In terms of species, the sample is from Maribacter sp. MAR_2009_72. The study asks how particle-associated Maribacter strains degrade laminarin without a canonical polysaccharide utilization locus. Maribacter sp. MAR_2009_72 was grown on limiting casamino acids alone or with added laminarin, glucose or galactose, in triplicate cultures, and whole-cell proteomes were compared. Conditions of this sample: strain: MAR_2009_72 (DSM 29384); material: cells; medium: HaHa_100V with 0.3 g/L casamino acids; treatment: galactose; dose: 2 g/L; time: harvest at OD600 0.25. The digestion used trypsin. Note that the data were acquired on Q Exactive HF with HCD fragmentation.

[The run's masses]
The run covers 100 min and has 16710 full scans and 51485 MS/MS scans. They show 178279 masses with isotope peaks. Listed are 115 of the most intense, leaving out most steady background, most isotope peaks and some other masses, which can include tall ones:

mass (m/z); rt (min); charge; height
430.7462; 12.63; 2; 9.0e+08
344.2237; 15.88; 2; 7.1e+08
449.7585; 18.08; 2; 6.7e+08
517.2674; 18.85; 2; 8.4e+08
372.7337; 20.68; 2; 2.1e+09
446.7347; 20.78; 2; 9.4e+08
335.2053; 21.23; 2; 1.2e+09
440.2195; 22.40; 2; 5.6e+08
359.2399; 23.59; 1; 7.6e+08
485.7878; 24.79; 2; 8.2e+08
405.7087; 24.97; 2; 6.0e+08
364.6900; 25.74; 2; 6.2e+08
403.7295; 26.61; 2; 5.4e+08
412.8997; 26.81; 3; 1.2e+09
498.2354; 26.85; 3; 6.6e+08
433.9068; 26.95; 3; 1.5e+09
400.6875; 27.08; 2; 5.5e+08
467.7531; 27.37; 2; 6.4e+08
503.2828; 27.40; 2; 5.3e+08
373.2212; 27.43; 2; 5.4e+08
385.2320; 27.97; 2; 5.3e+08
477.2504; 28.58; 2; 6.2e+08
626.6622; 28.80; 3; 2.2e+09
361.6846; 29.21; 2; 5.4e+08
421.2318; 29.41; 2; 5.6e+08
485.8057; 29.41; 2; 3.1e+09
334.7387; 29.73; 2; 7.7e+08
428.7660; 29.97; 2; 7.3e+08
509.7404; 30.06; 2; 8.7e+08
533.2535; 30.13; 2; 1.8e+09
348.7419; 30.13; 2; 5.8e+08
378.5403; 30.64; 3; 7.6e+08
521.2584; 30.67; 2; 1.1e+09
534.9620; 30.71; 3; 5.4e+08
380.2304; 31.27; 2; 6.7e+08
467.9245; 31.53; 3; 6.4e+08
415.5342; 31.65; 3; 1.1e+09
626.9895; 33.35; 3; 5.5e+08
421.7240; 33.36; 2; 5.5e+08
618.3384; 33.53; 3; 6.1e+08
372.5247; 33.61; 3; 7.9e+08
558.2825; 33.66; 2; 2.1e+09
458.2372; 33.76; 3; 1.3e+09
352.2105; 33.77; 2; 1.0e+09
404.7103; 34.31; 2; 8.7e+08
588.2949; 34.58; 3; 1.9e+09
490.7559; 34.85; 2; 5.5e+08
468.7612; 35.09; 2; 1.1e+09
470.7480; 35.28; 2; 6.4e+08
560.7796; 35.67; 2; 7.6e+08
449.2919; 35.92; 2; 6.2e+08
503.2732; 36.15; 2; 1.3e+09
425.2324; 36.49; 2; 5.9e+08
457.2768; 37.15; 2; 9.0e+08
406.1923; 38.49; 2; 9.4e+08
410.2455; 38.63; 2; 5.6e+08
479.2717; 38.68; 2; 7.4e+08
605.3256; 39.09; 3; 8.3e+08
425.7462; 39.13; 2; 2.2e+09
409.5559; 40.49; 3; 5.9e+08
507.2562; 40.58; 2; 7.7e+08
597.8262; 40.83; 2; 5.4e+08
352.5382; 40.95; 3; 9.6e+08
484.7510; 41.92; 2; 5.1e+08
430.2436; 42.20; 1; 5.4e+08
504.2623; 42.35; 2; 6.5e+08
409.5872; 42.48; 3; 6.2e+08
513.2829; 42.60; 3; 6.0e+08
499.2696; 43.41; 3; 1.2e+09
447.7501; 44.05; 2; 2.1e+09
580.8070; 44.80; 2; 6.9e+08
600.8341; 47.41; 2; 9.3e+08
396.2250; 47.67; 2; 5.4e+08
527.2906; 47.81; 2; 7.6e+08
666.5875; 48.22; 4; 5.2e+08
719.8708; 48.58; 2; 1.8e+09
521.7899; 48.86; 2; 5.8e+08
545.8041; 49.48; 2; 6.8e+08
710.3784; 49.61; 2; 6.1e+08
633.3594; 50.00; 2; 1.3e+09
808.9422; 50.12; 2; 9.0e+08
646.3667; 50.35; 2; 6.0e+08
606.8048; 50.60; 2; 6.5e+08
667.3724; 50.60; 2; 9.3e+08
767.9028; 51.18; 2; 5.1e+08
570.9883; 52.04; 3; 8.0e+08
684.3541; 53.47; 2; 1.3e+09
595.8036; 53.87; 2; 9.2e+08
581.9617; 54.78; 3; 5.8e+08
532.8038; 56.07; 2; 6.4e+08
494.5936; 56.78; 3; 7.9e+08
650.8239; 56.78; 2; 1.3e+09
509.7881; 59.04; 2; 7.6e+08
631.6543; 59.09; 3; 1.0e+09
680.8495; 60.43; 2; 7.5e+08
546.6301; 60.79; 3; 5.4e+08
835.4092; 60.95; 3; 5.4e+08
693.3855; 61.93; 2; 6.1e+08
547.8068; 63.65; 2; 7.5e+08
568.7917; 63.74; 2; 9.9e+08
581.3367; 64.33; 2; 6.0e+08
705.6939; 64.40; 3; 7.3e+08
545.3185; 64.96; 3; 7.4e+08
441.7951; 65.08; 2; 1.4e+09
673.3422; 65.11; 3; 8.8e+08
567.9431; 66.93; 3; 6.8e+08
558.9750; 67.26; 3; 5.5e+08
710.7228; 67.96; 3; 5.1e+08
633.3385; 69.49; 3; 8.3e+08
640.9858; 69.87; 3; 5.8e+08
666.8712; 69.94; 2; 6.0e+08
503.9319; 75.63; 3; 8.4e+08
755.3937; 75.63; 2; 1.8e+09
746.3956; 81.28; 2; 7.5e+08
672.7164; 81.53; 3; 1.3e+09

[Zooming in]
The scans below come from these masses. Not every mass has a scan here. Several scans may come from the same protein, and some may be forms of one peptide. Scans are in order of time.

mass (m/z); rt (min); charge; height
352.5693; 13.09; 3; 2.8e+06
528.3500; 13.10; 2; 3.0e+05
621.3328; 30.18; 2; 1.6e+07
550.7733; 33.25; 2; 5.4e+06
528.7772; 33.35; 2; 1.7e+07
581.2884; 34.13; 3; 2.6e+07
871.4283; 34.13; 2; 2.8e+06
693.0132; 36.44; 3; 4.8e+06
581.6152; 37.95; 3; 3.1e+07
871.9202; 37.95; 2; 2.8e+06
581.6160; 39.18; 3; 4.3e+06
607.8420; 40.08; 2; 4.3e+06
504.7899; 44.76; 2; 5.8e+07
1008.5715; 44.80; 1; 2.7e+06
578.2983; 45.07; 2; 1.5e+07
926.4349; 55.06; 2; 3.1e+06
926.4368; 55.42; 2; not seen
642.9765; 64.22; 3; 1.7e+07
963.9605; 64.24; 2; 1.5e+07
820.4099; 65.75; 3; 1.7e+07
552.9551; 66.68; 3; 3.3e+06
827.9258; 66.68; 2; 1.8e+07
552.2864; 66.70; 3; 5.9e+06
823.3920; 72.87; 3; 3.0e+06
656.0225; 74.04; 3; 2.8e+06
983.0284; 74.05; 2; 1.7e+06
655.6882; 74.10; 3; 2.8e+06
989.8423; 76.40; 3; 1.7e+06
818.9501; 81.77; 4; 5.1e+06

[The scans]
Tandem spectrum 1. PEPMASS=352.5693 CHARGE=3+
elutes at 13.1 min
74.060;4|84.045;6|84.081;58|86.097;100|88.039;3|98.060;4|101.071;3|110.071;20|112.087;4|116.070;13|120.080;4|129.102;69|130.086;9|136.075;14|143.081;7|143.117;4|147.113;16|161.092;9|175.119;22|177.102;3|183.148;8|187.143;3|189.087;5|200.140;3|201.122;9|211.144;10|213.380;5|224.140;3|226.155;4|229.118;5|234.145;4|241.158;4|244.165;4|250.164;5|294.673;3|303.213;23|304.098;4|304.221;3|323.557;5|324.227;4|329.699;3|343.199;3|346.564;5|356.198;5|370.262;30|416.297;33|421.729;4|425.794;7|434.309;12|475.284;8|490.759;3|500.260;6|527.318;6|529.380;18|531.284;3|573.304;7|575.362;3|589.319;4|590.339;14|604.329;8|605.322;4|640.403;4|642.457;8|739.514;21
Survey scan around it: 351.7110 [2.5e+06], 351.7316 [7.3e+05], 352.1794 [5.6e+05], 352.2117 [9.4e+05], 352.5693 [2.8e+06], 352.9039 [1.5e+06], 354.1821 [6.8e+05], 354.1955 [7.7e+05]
Possible identities:
#1 STKPLLIKR, confident
Matched peaks:
175.119,y(1) +R
303.213,y(2) +K
416.297,y(3) +I
529.380,y(4) +L
739.514,y(6) +PL
370.262,y(6)++
434.309,y(7)++ +K
323.557,y(8)+++ +T
189.087,b(2) +ST
527.318,b(5) +KPL
640.403,b(6) +L
200.140,y(3)-NH3++
425.794,y(7)-NH3++
161.092,a(2)
346.564,precursor-H2O+++
183.148,internal PL-CO
211.144,internal PL
226.155,internal KP
324.227,internal PLL
74.060,T immonium
84.081,K-NH3 immonium
86.097,L/I immonium
112.087,R-NH3 immonium

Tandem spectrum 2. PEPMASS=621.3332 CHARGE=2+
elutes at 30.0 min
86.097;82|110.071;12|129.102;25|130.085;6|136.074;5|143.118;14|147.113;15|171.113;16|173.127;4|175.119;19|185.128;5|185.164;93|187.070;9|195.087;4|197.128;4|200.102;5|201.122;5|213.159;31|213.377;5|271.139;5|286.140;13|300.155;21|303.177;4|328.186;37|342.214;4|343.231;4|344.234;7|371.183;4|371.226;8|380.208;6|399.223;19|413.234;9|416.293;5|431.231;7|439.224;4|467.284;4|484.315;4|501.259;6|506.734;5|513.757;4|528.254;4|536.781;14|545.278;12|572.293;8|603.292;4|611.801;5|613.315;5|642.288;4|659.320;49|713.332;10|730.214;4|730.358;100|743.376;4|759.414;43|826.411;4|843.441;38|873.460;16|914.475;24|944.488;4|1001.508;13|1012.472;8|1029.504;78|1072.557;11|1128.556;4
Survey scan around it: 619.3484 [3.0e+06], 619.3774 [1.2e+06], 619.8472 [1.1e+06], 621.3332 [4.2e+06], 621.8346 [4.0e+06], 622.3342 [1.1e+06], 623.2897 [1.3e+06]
Possible identities:
#1 LVDALANNQQR, confident
Matched peaks:
175.119,y(1) +R
303.177,y(2) +Q
431.231,y(3) +Q
545.278,y(4) +N
659.320,y(5) +N
730.358,y(6) +A
843.441,y(7) +L
914.475,y(8) +A
1029.504,y(9) +D
213.159,b(2) +LV
328.186,b(3) +D
399.223,b(4) +A
528.254,y(4)-NH3
642.288,y(5)-NH3
713.332,y(6)-NH3
826.411,y(7)-NH3
1012.472,y(9)-NH3
185.164,a(2)
371.226,a(4)
185.128,internal AL
187.070,internal DA
286.140,internal VDA
300.155,internal DAL
86.097,L/I immonium

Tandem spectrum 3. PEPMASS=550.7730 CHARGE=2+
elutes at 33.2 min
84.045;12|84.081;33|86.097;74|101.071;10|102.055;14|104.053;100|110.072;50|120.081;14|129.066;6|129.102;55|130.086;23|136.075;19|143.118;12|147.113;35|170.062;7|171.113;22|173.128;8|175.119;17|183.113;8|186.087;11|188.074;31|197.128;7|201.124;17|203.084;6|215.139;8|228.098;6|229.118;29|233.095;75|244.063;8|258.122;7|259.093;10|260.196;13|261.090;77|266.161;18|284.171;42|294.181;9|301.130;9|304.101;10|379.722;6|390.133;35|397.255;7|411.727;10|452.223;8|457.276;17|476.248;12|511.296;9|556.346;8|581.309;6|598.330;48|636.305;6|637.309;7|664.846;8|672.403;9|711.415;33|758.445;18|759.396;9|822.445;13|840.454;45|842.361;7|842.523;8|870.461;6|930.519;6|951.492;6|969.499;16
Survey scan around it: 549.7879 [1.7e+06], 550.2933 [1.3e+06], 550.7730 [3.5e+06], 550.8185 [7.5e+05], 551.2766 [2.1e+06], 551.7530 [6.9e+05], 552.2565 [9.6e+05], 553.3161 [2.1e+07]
Possible identities:
#1 MEEISNIHK, confident
Matched peaks:
147.113,y(1) +K
284.171,y(2) +H
397.255,y(3) +I
511.296,y(4) +N
598.330,y(5) +S
711.415,y(6) +I
840.454,y(7) +E
969.499,y(8) +E
261.090,b(2) +ME
390.133,b(3) +E
129.102,y(1)-H2O
130.086,y(1)-NH3
266.161,y(2)-H2O
581.309,y(5)-NH3
822.445,y(7)-H2O
411.727,y(7)-H2O++
951.492,y(8)-H2O
476.248,y(8)-H2O++
233.095,a(2)
173.128,internal IS-CO
183.113,internal IS-H2O
201.124,internal IS
259.093,internal EE
452.223,internal SNIH
84.045,E-H2O immonium
84.081,K-NH3 immonium
86.097,L/I immonium
102.055,E immonium
104.053,M immonium
110.072,H immonium

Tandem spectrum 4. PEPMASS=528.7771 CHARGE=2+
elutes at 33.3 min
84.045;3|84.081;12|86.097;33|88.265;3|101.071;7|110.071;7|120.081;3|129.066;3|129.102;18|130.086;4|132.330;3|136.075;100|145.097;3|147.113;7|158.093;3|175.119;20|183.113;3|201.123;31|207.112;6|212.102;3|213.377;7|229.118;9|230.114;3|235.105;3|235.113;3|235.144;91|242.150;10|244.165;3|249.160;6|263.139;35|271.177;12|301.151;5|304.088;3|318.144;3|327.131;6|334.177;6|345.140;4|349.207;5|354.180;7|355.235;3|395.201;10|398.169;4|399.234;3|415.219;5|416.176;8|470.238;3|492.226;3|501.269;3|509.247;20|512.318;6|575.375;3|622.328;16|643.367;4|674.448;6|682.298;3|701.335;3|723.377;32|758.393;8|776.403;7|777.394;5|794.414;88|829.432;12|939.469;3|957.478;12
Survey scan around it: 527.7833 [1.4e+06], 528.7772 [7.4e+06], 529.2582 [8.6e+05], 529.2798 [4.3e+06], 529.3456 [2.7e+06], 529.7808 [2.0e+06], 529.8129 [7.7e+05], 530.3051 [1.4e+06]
Possible identities:
#1 VYATLNGYR, confident
Matched peaks:
175.119,y(1) +R
395.201,y(3) +GY
509.247,y(4) +N
622.328,y(5) +L
723.377,y(6) +T
794.414,y(7) +A
957.478,y(8) +Y
263.139,b(2) +VY
334.177,b(3) +A
158.093,y(1)-NH3
776.403,y(7)-H2O
777.394,y(7)-NH3
939.469,y(8)-H2O
470.238,y(8)-H2O++
235.144,a(2)
207.112,internal YA-CO
235.105,internal YA
86.097,L/I immonium
136.075,Y immonium

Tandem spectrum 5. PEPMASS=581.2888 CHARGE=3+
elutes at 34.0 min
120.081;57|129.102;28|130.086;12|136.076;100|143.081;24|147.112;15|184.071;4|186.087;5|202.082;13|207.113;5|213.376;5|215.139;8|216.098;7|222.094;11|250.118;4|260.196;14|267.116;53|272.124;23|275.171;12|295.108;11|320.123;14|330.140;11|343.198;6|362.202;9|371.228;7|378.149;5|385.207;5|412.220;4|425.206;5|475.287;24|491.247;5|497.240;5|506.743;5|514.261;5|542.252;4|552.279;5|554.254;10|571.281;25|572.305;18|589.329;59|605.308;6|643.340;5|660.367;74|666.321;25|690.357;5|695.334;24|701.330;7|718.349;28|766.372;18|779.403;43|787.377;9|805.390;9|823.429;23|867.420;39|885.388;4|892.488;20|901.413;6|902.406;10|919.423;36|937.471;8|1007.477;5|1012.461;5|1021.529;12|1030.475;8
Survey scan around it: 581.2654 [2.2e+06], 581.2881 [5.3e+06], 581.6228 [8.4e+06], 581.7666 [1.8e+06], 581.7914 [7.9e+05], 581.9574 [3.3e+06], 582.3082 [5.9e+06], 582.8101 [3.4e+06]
Possible identities:
#1 KVDNGGFSNYANSQLK, confident
Matched peaks:
147.112,y(1) +K
260.196,y(2) +L
475.287,y(4) +SQ
589.329,y(5) +N
660.367,y(6) +A
823.429,y(7) +Y
412.220,y(7)++
937.471,y(8) +N
343.198,b(3) +KVD
514.261,b(5) +NG
571.281,b(6) +G
718.349,b(7) +F
805.390,b(8) +S
919.423,b(9) +N
129.102,y(1)-H2O
130.086,y(1)-NH3
371.228,y(3)-NH3
572.305,y(5)-NH3
643.340,y(6)-NH3
1007.477,y(9)-NH3
497.240,b(5)-NH3
554.254,b(6)-NH3
701.330,b(7)-NH3
787.377,b(8)-H2O
901.413,b(9)-H2O
902.406,b(9)-NH3
690.357,a(7)
184.071,internal SN-H2O
186.087,internal AN
202.082,internal SN
216.098,internal SQ
330.140,internal NSQ
120.081,F immonium
136.076,Y immonium

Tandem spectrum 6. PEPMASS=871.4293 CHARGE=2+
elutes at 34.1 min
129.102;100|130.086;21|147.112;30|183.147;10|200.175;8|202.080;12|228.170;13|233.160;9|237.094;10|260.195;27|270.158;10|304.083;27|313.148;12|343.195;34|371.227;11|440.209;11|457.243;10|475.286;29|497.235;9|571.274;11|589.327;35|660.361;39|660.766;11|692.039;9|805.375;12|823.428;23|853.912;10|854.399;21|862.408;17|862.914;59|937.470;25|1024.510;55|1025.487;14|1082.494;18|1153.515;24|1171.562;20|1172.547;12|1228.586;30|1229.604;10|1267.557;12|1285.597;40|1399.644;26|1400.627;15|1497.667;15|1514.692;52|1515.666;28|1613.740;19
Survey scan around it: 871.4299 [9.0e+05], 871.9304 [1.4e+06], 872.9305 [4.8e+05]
Same neutral mass as scan 5, at another charge and at about the same time. Shared peaks include that scan's b(8), y(1), y(2), y(4), y(5), y(6), y(7) and y(8).
Possible identities:
#1 KVDNGGFSNYANSQLK, confident
Matched peaks:
147.112,y(1) +K
260.195,y(2) +L
475.286,y(4) +SQ
589.327,y(5) +N
660.361,y(6) +A
823.428,y(7) +Y
937.470,y(8) +N
1024.510,y(9) +S
1171.562,y(10) +F
1228.586,y(11) +G
1285.597,y(12) +G
1399.644,y(13) +N
1514.692,y(14) +D
1613.740,y(15) +V
228.170,b(2) +KV
343.195,b(3) +D
457.243,b(4) +N
571.274,b(6) +GG
805.375,b(8) +FS
1082.494,b(10) +NY
1153.515,b(11) +A
1267.557,b(12) +N
129.102,y(1)-H2O
130.086,y(1)-NH3
371.227,y(3)-NH3
1497.667,y(14)-NH3
440.209,b(4)-NH3
497.235,b(5)-NH3
200.175,a(2)
862.408,precursor-H2O++
862.914,precursor-NH3++
202.080,internal SN

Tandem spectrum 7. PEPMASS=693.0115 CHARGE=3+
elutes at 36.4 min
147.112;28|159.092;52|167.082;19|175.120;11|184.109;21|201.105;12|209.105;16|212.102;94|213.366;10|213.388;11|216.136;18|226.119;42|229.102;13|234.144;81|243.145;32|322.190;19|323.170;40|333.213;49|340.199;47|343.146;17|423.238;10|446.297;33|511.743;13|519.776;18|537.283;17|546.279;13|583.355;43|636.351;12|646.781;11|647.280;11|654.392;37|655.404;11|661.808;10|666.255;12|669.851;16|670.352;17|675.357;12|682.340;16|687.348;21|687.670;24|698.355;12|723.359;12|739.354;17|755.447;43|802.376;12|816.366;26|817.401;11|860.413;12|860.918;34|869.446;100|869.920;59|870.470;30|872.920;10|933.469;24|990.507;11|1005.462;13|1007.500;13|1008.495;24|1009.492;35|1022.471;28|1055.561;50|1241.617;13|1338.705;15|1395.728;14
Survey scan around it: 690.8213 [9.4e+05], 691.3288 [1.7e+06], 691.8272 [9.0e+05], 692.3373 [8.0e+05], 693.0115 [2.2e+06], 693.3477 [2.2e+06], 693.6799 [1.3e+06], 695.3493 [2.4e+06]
Possible identities:
#1 PNKPMNGPGEWNTAHIVSK, confident
Matched peaks:
147.112,y(1) +K
234.144,y(2) +S
333.213,y(3) +V
446.297,y(4) +I
583.355,y(5) +H
654.392,y(6) +A
755.447,y(7) +T
1055.561,y(9) +WN
1241.617,y(11) +GE
669.851,y(12)++ +P
698.355,y(13)++ +G
933.469,y(17)++
990.507,y(18)++ +N
212.102,b(2) +PN
340.199,b(3) +K
682.340,b(6) +PMN
739.354,b(7) +G
1022.471,b(10) +PGE
511.743,b(10)++
661.808,b(12)++ +WN
816.366,b(15)++ +TAH
872.920,b(16)++ +I
216.136,y(2)-H2O
519.776,y(9)-NH3++
860.413,y(16)-H2O++
860.918,y(16)-NH3++
322.190,b(3)-H2O
323.170,b(3)-NH3
1005.462,b(10)-NH3
184.109,a(2)
687.348,precursor-NH3+++
201.105,internal PM-CO
209.105,internal AH
229.102,internal PM
243.145,internal NK
343.146,internal PMN
423.238,internal TAHI
159.092,W immonium
670.352,y(12)++ 13C

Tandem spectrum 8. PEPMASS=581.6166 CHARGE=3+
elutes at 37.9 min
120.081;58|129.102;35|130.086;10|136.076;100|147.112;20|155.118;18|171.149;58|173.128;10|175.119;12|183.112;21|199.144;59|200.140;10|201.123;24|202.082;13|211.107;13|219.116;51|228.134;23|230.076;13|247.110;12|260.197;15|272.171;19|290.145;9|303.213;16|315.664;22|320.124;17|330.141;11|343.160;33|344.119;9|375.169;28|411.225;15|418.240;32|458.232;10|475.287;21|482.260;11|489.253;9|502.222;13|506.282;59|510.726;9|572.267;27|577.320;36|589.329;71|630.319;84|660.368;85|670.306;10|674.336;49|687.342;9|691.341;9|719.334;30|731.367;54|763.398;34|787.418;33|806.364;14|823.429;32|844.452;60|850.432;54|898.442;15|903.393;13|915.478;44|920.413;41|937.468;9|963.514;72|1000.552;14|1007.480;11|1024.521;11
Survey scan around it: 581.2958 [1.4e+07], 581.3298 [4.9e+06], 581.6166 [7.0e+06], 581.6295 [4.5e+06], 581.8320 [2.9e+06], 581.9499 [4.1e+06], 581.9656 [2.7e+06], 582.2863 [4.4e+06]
Compared with scan 5, this peptide measures about 0.98 Da heavier. Shared peaks include that scan's y(1), y(2), y(4), y(5), y(6), y(7) and y(8). Moved by the same mass: scan 5's b(6) to 572.267, b(7) to 719.334, b(8) to 806.364, b(9) to 920.413.
Possible identities:
#1 KVDN(deam)GGFSNYANSQLK, probable
Matched peaks:
147.112,y(1) +K
260.197,y(2) +L
475.287,y(4) +SQ
589.329,y(5) +N
660.368,y(6) +A
823.429,y(7) +Y
937.468,y(8) +N
572.267,b(6)
719.334,b(7) +F
806.364,b(8) +S
920.413,b(9) +N
129.102,y(1)-H2O
130.086,y(1)-NH3
1007.480,y(9)-NH3
691.341,a(7)
230.076,internal N(deam)GG
330.141,internal NSQ
120.081,F immonium
136.076,Y immonium

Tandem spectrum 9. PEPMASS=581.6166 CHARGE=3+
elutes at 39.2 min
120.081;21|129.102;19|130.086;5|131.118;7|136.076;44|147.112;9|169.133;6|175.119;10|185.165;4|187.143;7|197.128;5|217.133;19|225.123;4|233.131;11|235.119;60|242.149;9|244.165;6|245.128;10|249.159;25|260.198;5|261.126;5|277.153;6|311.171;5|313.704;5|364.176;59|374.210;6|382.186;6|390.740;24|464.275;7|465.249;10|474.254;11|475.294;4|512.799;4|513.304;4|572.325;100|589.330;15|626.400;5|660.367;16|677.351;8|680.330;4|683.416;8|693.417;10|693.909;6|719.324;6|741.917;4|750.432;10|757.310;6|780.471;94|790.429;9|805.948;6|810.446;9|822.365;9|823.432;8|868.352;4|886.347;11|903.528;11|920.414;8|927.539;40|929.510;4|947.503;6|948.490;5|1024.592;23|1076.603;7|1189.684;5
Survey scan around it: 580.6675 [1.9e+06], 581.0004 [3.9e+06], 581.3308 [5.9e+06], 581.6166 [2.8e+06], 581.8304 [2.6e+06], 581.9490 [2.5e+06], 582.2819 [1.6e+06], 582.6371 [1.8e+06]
Same precursor as scan 8. Shared peaks include that scan's b(9), y(1), y(2), y(4), y(5), y(6) and y(7).
Possible identities:
#1 KVDN(deam)GGFSNYANSQLK, likely
Matched peaks:
147.112,y(1) +K
260.198,y(2) +L
475.294,y(4) +SQ
589.330,y(5) +N
660.367,y(6) +A
823.432,y(7) +Y
920.414,b(9)
129.102,y(1)-H2O
130.086,y(1)-NH3
120.081,F immonium
136.076,Y immonium

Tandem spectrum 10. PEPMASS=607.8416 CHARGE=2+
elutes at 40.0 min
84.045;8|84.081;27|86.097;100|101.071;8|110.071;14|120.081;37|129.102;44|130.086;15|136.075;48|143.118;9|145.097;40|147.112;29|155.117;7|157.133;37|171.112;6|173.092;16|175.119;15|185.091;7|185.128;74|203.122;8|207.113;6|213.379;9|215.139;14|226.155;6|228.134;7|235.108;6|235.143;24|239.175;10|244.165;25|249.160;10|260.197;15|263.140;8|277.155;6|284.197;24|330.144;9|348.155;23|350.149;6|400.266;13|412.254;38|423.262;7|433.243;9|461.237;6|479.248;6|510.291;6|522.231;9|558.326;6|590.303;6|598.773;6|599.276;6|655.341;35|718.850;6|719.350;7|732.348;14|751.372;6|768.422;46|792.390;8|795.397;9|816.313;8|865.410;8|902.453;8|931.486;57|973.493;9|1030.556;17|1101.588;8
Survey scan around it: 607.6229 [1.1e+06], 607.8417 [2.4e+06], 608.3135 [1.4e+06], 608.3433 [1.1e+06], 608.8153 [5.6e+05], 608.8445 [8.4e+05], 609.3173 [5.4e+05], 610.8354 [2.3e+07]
Possible identities:
#1 LAVYINEPAPK, confident
Matched peaks:
147.112,y(1) +K
244.165,y(2) +P
412.254,y(4) +PA
655.341,y(6) +NE
768.422,y(7) +I
931.486,y(8) +Y
1030.556,y(9) +V
1101.588,y(10) +A
185.128,b(2) +LA
284.197,b(3) +V
129.102,y(1)-H2O
130.086,y(1)-NH3
226.155,y(2)-H2O
157.133,a(2)
143.118,internal AV-CO
171.112,internal AV
228.134,internal IN
235.143,internal VY-CO
249.160,internal YI-CO
263.140,internal VY
277.155,internal YI
84.045,E-H2O immonium
84.081,K-NH3 immonium
86.097,L/I immonium
136.075,Y immonium

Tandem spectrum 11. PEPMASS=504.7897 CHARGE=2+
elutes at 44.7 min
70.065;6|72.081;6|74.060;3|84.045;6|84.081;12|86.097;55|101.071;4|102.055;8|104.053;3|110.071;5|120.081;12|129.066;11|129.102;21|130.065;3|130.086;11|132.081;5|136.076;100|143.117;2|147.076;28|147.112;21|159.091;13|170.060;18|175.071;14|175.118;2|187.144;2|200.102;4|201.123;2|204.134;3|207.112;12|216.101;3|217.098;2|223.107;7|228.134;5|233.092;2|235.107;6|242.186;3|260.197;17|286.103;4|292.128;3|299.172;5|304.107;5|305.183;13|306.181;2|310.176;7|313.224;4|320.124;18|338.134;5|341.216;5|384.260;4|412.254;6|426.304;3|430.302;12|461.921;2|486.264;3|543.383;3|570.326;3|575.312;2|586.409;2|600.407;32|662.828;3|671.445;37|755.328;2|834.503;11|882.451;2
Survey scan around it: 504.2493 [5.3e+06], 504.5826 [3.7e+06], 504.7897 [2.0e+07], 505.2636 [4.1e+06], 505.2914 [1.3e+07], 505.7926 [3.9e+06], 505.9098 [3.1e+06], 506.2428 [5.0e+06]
Possible identities:
#1 SSYAGIGILK, confident
Matched peaks:
147.112,y(1) +K
260.197,y(2) +L
430.302,y(4) +GI
543.383,y(5) +I
600.407,y(6) +G
671.445,y(7) +A
834.503,y(8) +Y
175.071,b(2) +SS
338.134,b(3) +Y
129.102,y(1)-H2O
130.086,y(1)-NH3
242.186,y(2)-H2O
320.124,b(3)-H2O
147.076,a(2)
101.071,internal AG-CO
129.066,internal AG
207.112,internal YA-CO
228.134,internal GIG
235.107,internal YA
292.128,internal YAG
299.172,internal AGIG
341.216,internal GIGI
84.081,K-NH3 immonium
86.097,L/I immonium
136.076,Y immonium

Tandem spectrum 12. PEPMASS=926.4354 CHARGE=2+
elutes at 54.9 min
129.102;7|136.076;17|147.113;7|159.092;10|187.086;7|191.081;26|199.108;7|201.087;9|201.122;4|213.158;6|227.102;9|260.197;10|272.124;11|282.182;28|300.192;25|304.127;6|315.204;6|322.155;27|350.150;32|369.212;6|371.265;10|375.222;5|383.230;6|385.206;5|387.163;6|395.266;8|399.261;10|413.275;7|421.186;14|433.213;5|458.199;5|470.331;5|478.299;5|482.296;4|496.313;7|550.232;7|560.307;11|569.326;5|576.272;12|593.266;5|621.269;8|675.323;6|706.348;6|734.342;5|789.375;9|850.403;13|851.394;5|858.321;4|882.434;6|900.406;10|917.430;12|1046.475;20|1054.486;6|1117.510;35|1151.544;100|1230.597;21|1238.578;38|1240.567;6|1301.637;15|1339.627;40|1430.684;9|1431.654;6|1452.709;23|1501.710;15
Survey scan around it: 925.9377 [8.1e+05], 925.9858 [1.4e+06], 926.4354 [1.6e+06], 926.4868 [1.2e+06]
Possible identities:
#1 YWAEALAEQNDNADLK at M+1, confident
Matched peaks:
147.113,y(1) +K
260.197,y(2) +L
375.222,y(3) +D
560.307,y(5) +NA
675.323,y(6) +D
789.375,y(7) +N
917.430,y(8) +Q
1046.475,y(9) +E
1117.510,y(10) +A
1230.597,y(11) +L
1301.637,y(12) +A
1430.684,y(13) +E
1501.710,y(14) +A
350.150,b(2) +YW
421.186,b(3) +A
550.232,b(4) +E
621.269,b(5) +A
734.342,b(6) +L
129.102,y(1)-H2O
900.406,y(8)-NH3
322.155,a(2)
272.124,internal AEA
385.206,internal AEAL
136.076,Y immonium
159.092,W immonium

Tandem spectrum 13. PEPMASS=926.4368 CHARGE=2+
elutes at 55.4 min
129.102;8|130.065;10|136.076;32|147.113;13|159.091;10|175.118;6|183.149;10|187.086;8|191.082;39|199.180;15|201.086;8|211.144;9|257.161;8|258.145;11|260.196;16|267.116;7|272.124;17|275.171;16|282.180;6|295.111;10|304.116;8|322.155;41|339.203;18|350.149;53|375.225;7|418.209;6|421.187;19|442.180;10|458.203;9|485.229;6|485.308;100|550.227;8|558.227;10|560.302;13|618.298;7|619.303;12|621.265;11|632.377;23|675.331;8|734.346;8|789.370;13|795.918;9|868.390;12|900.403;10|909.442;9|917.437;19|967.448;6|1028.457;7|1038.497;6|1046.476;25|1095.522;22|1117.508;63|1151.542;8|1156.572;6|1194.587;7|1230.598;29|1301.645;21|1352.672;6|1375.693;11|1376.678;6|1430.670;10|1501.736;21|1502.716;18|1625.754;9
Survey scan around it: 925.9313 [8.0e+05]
Possible identities:
#1 YWAEALAEQNDNADLK at M+1, confident
Matched peaks:
147.113,y(1) +K
260.196,y(2) +L
375.225,y(3) +D
560.302,y(5) +NA
675.331,y(6) +D
789.370,y(7) +N
917.437,y(8) +Q
1046.476,y(9) +E
1117.508,y(10) +A
1230.598,y(11) +L
1301.645,y(12) +A
1430.670,y(13) +E
1501.736,y(14) +A
350.149,b(2) +YW
421.187,b(3) +A
550.227,b(4) +E
621.265,b(5) +A
734.346,b(6) +L
129.102,y(1)-H2O
900.403,y(8)-NH3
1028.457,y(9)-H2O
322.155,a(2)
201.086,internal AE
272.124,internal AEA
458.203,internal WAEA
136.076,Y immonium
159.091,W immonium

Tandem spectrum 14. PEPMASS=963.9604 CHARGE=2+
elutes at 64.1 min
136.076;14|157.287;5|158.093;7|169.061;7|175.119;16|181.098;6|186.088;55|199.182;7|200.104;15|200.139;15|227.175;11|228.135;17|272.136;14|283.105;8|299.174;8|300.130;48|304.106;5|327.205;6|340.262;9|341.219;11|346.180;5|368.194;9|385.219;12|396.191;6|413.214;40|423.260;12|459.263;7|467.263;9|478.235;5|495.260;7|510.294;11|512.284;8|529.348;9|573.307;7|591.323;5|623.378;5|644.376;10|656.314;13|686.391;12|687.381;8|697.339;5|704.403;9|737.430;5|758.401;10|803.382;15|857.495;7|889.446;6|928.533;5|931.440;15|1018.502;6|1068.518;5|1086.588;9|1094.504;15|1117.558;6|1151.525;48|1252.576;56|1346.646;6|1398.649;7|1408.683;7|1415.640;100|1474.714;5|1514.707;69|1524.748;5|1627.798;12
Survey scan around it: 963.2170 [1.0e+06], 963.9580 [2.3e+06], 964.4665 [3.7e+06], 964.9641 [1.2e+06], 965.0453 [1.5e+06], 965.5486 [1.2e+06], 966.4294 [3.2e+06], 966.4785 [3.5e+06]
Possible identities:
#1 NANIVYTGYQFGNYFR, confident
Matched peaks:
175.119,y(1) +R
656.314,y(5)
803.382,y(6) +F
931.440,y(7) +Q
1094.504,y(8) +Y
1151.525,y(9) +G
1252.576,y(10) +T
1415.640,y(11) +Y
1514.707,y(12) +V
1627.798,y(13) +I
186.088,b(2) +NA
300.130,b(3) +N
413.214,b(4) +I
512.284,b(5) +V
169.061,b(2)-NH3
283.105,b(3)-NH3
396.191,b(4)-NH3
495.260,b(5)-NH3
158.093,a(2)
272.136,a(3)
385.219,a(4)
200.139,internal NI-CO
228.135,internal NI
299.174,internal ANI
327.205,internal NIV
136.076,Y immonium

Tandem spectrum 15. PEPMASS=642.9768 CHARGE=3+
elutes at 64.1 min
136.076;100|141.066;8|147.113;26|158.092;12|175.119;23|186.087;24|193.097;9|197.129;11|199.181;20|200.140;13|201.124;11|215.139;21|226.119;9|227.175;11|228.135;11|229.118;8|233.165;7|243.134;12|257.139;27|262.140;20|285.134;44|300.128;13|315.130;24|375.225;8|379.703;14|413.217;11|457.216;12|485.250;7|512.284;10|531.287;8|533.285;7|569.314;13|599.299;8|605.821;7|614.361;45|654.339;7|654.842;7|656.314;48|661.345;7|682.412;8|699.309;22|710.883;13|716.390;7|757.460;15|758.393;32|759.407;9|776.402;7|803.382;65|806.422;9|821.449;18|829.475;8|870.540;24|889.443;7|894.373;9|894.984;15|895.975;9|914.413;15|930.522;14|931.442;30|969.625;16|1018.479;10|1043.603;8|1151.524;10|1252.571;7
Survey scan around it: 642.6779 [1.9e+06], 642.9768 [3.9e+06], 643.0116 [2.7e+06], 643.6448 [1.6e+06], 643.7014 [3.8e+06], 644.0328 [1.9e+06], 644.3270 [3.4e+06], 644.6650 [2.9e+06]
Same neutral mass as scan 14, in a different charge state and at about the same time. The peaks in common include scan 14's b(4), b(5), y(1), y(5), y(6), y(7), y(9) and y(10).
Possible identities:
#1 NANIVYTGYQFGNYFR, confident
Matched peaks:
175.119,y(1) +R
485.250,y(3) +YF
599.299,y(4) +N
656.314,y(5) +G
803.382,y(6) +F
931.442,y(7) +Q
1151.524,y(9) +GY
1252.571,y(10) +T
186.087,b(2) +NA
300.128,b(3) +N
413.217,b(4) +I
512.284,b(5) +V
776.402,b(7) +YT
914.413,y(7)-NH3
699.309,y(11)-H2O++
758.393,b(7)-H2O
158.092,a(2)
200.140,internal NI-CO
228.135,internal NI
136.076,Y immonium
Likely also present: IILIQNDVEMPQMQVR, charge 3, m/z 643.01; its peaks: b(2) 227.175, y(4) 533.285, y(5) 661.345, y(7) 889.443, y(8) 1018.479

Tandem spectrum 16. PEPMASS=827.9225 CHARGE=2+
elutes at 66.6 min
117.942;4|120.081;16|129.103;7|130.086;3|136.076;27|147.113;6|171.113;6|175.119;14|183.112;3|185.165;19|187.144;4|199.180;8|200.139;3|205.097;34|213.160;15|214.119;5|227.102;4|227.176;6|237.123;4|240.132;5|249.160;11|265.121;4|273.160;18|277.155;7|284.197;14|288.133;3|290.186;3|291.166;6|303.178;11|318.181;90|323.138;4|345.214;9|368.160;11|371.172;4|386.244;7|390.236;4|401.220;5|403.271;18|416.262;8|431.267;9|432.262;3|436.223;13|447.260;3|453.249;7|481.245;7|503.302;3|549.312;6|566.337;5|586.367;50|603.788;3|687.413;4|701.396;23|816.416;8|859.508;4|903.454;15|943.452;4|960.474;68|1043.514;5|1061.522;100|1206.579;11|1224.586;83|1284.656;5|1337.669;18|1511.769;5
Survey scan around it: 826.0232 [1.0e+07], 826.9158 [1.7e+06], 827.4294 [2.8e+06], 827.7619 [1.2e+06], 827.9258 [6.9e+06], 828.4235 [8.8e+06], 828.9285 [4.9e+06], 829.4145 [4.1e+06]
Possible identities:
#1 FGLLYTGSDDGLIQR, confident
Matched peaks:
175.119,y(1) +R
303.178,y(2) +Q
416.262,y(3) +I
586.367,y(5) +GL
701.396,y(6) +D
816.416,y(7) +D
903.454,y(8) +S
960.474,y(9) +G
1061.522,y(10) +T
1224.586,y(11) +Y
1337.669,y(12) +L
205.097,b(2) +FG
318.181,b(3) +L
431.267,b(4) +L
943.452,y(9)-NH3
1043.514,y(10)-H2O
1206.579,y(11)-H2O
603.788,y(11)-H2O++
290.186,a(3)
403.271,a(4)
171.113,internal GL
199.180,internal LL-CO
227.176,internal LL
237.123,internal YT-CO
249.160,internal LY-CO
265.121,internal YT
277.155,internal LY
284.197,internal GLL
390.236,internal LLY
447.260,internal GLLY
120.081,F immonium
136.076,Y immonium

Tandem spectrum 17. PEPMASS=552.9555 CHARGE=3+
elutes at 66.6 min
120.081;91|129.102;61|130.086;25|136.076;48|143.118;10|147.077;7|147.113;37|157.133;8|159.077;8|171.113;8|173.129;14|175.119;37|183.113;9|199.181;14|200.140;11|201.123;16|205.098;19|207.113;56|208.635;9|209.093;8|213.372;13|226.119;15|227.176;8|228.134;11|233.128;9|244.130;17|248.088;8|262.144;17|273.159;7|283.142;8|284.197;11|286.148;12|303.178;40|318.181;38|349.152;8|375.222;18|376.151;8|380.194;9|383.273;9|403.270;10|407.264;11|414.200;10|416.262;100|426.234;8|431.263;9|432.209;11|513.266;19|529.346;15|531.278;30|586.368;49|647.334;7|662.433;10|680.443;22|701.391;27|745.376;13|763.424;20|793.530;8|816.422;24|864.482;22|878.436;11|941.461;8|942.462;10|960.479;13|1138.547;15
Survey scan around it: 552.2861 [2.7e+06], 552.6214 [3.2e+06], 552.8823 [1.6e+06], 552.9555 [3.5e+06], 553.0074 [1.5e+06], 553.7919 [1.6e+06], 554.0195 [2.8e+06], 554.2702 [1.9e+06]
Possible identities:
#1 FGLLYTGSDDGLIQR at M+2, confident
Matched peaks:
175.119,y(1) +R
303.178,y(2) +Q
416.262,y(3) +I
208.635,y(3)++
529.346,y(4) +L
586.368,y(5) +G
701.391,y(6) +D
816.422,y(7) +D
960.479,y(9) +GS
205.098,b(2) +FG
318.181,b(3) +L
431.263,b(4) +L
286.148,y(2)-NH3
942.462,y(9)-H2O
403.270,a(4)
143.118,internal GL-CO
159.077,internal TG
171.113,internal GL
199.181,internal LL-CO
227.176,internal LL
284.197,internal GLL
120.081,F immonium
136.076,Y immonium

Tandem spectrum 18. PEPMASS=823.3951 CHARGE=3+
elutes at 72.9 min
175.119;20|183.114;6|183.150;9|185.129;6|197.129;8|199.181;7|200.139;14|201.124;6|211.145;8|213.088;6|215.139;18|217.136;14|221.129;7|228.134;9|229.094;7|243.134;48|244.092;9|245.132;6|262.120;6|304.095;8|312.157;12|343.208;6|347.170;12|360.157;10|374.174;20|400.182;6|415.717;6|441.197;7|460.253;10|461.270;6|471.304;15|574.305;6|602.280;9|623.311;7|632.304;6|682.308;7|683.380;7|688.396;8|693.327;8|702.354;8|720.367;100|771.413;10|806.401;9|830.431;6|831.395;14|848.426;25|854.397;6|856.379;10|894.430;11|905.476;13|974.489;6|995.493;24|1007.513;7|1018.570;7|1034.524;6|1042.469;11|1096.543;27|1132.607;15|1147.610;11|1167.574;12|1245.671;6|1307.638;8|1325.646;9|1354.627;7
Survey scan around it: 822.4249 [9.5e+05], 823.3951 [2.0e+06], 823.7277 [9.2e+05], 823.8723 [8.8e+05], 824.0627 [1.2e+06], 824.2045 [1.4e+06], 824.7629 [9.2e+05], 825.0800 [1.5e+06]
Possible identities:
#1 IEMIDPVDETGTATFQPYLGDR, confident
Matched peaks:
175.119,y(1) +R
347.170,y(3) +GD
460.253,y(4) +L
623.311,y(5) +Y
312.157,y(5)++
720.367,y(6) +P
848.426,y(7) +Q
995.493,y(8) +F
1096.543,y(9) +T
1167.574,y(10) +A
1325.646,y(12) +GT
243.134,b(2) +IE
374.174,b(3) +M
602.280,b(5) +ID
1042.469,b(9)
702.354,y(6)-H2O
830.431,y(7)-H2O
831.395,y(7)-NH3
415.717,y(7)-H2O++
1307.638,y(12)-H2O
1354.627,b(13)-H2O
215.139,a(2)
197.129,internal PV
213.088,internal DP
217.136,internal MI-CO
245.132,internal MI
360.157,internal MID
441.197,internal PVDE

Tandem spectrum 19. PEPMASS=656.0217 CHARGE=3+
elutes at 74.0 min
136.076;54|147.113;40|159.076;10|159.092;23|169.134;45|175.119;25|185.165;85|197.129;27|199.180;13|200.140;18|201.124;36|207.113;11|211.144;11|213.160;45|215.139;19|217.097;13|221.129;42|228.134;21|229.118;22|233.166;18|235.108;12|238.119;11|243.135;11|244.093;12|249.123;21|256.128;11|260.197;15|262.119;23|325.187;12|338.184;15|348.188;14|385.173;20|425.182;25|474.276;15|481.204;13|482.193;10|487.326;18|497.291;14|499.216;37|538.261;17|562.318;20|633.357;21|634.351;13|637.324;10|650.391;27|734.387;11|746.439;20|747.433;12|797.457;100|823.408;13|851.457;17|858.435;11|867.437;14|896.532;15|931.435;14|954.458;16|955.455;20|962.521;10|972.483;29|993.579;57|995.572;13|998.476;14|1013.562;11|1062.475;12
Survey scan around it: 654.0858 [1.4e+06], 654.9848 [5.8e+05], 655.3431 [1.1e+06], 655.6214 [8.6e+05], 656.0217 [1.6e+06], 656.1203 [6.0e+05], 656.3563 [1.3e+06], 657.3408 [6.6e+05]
Possible identities:
#1 VIFNPGTENPVFYNLLK at M+1, confident
Matched peaks:
147.113,y(1) +K
260.197,y(2) +L
487.326,y(4) +NL
650.391,y(5) +Y
797.457,y(6) +F
896.532,y(7) +V
993.579,y(8) +P
497.291,y(8)++
213.160,b(2) +VI
474.276,b(4) +FN
858.435,b(8)
972.483,b(9) +N
633.357,y(5)-NH3
954.458,b(9)-H2O
955.455,b(9)-NH3
185.165,a(2)
159.076,internal GT
169.134,internal PV-CO
197.129,internal PV
200.140,internal NL-CO
228.134,internal NL
238.119,internal PGT-H2O
244.093,internal EN
256.128,internal PGT
262.119,internal FN
385.173,internal PGTE
425.182,internal FYN
499.216,internal PGTEN
734.387,internal PVFYNL
136.076,Y immonium

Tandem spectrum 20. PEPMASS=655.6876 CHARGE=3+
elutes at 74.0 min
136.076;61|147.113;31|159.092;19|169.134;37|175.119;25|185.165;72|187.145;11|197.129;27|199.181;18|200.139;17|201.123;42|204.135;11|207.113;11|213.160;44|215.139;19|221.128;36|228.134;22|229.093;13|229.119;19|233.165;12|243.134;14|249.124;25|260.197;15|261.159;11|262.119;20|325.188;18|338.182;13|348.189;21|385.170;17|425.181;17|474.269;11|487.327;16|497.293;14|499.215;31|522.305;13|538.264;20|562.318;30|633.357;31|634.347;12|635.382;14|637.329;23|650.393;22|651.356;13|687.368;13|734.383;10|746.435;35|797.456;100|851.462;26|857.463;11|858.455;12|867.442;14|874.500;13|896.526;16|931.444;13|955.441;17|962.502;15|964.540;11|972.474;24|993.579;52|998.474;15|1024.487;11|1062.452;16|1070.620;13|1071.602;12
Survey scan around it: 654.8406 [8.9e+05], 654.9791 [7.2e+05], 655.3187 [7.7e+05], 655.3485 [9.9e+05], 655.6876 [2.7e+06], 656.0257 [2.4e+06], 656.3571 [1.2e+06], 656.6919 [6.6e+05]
Possible identities:
#1 VIFNPGTENPVFYNLLK, confident
Matched peaks:
147.113,y(1) +K
260.197,y(2) +L
187.145,y(3)++ +L
487.327,y(4) +N
650.393,y(5) +Y
797.456,y(6) +F
896.526,y(7) +V
993.579,y(8) +P
497.293,y(8)++
213.160,b(2) +VI
474.269,b(4) +FN
972.474,b(9)
633.357,y(5)-NH3
185.165,a(2)
385.170,internal PGTE
425.181,internal FYN
499.215,internal PGTEN
538.264,internal FYNL
734.383,internal PVFYNL
136.076,Y immonium

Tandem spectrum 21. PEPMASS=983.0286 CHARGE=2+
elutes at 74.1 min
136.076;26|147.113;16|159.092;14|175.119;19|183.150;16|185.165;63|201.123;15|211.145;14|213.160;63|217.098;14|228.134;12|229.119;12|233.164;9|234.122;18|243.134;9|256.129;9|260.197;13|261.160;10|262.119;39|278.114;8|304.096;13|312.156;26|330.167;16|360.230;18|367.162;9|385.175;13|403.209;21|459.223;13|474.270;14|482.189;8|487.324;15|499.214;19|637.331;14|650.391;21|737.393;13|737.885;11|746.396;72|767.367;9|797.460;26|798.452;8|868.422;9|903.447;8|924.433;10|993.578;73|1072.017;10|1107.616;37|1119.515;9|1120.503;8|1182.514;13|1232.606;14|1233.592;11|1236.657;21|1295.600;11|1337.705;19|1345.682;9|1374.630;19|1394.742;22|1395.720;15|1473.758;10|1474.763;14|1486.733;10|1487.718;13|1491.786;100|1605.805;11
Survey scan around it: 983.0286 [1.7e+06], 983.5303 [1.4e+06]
The same neutral mass as scan 20, at another charge and at about the same time. Shared peaks include scan 20's b(2), b(4), y(1), y(2), y(4), y(5), y(6) and y(8).
Possible identities:
#1 VIFNPGTENPVFYNLLK, confident
Matched peaks:
147.113,y(1) +K
260.197,y(2) +L
487.324,y(4) +NL
650.391,y(5) +Y
797.460,y(6) +F
993.578,y(8) +PV
1107.616,y(9) +N
1236.657,y(10) +E
1337.705,y(11) +T
1394.742,y(12) +G
1491.786,y(13) +P
746.396,y(13)++
1605.805,y(14) +N
213.160,b(2) +VI
360.230,b(3) +F
474.270,b(4) +N
1473.758,y(13)-H2O
1474.763,y(13)-NH3
737.393,y(13)-H2O++
737.885,y(13)-NH3++
868.422,y(15)-NH3++
185.165,a(2)
228.134,internal NL
233.164,internal IF-CO
234.122,internal FN-CO
256.129,internal PGT
261.160,internal IF
262.119,internal FN
278.114,internal YN
385.175,internal PGTE
499.214,internal PGTEN
136.076,Y immonium

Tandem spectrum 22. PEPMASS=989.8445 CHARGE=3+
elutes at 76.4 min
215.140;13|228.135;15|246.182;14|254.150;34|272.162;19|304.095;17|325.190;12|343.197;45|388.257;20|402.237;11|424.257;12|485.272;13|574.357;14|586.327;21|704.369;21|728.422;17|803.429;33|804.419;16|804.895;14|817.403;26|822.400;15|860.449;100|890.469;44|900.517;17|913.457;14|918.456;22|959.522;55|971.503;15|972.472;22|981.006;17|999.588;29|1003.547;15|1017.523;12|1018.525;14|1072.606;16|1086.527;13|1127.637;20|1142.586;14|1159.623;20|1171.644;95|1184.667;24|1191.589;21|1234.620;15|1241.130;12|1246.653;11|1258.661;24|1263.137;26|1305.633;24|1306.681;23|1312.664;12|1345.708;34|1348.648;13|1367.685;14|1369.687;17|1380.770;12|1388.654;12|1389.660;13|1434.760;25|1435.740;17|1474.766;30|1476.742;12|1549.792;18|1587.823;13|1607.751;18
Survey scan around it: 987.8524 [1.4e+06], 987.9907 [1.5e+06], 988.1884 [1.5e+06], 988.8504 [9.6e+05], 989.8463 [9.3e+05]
Possible identities:
#1 GTIAVGNFIDEATKN(deam)GAFSLVGGGDSVAAVK at M+1, probable
Matched peaks:
246.182,y(2) +VK
388.257,y(4) +AA
574.357,y(6) +SV
803.429,y(9) +GGD
860.449,y(10) +G
959.522,y(11) +V
1072.606,y(12) +L
1159.623,y(13) +S
1434.760,y(16) +GAF
1549.792,y(17) +N(deam)
1234.620,y(25)++
1263.137,y(26)++ +G
1312.664,y(27)++ +V
272.162,b(3) +GTI
343.197,b(4) +A
981.006,y(21)-H2O++
254.150,b(3)-H2O
325.190,b(4)-H2O
424.257,b(5)-H2O
822.400,b(17)-NH3++
215.140,internal TI
228.135,internal AVG

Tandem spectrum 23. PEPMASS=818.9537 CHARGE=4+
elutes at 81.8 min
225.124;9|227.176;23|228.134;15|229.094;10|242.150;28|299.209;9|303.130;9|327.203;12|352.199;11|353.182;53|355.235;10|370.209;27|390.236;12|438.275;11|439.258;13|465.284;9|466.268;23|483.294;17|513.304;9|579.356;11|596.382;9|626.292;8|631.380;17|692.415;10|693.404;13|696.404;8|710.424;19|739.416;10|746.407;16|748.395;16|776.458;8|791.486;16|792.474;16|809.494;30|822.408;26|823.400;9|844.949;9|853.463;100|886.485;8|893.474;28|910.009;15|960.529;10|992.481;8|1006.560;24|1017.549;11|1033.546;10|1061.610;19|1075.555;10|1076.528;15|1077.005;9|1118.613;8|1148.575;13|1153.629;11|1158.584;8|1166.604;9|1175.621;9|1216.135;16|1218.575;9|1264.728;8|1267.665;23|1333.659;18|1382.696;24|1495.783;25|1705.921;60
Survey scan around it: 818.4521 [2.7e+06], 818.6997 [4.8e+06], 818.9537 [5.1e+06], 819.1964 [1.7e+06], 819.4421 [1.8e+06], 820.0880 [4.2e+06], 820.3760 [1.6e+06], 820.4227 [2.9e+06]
Possible identities: not identified

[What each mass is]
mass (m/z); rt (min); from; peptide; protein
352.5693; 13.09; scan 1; STKPLLIKR; -
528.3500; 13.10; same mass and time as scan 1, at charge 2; STKPLLIKR; -
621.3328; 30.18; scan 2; LVDALANNQQR; -
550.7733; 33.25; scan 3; MEEISNIHK; -
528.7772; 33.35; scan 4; VYATLNGYR; BNR/Asp-box repeat-containing protein (A0ABY0UWM5)
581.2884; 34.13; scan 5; KVDNGGFSNYANSQLK; -
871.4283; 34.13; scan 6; KVDNGGFSNYANSQLK; -
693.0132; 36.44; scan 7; PNKPMNGPGEWNTAHIVSK; -
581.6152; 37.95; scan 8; KVDN(deam)GGFSNYANSQLK; -
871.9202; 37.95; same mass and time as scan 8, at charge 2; KVDN(deam)GGFSNYANSQLK; -
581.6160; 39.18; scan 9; KVDN(deam)GGFSNYANSQLK (uncertain); -
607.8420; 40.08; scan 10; LAVYINEPAPK; -
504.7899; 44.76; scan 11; SSYAGIGILK; BNR/Asp-box repeat-containing protein (A0ABY0UWM5)
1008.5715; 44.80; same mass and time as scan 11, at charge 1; SSYAGIGILK; BNR/Asp-box repeat-containing protein (A0ABY0UWM5)
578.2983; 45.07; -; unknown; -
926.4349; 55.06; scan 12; YWAEALAEQNDNADLK at M+1; -
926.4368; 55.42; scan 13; YWAEALAEQNDNADLK at M+1; -
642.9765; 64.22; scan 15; NANIVYTGYQFGNYFR; BNR/Asp-box repeat-containing protein (A0ABY0UWM5)
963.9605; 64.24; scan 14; NANIVYTGYQFGNYFR; BNR/Asp-box repeat-containing protein (A0ABY0UWM5)
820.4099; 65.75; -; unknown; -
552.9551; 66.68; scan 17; FGLLYTGSDDGLIQR at M+2; BNR/Asp-box repeat-containing protein (A0ABY0UWM5)
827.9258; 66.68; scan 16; FGLLYTGSDDGLIQR; BNR/Asp-box repeat-containing protein (A0ABY0UWM5)
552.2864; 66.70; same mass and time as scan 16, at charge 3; FGLLYTGSDDGLIQR; BNR/Asp-box repeat-containing protein (A0ABY0UWM5)
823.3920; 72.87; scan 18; IEMIDPVDETGTATFQPYLGDR; -
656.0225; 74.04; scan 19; VIFNPGTENPVFYNLLK at M+1; -
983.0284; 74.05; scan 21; VIFNPGTENPVFYNLLK; -
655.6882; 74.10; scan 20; VIFNPGTENPVFYNLLK; -
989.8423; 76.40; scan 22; GTIAVGNFIDEATKN(deam)GAFSLVGGGDSVAAVK at M+1; -
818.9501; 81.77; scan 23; unknown; -

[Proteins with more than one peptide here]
- Scans 4, 11, 14, 15, 16 and 17: 4 peptides of BNR/Asp-box repeat-containing protein (SAMN05192545_3297, A0ABY0UWM5, Maribacter dokdonensis). These scans cover residues 128-137, 553-568, 656-670 and 704-712 of its 948 residues.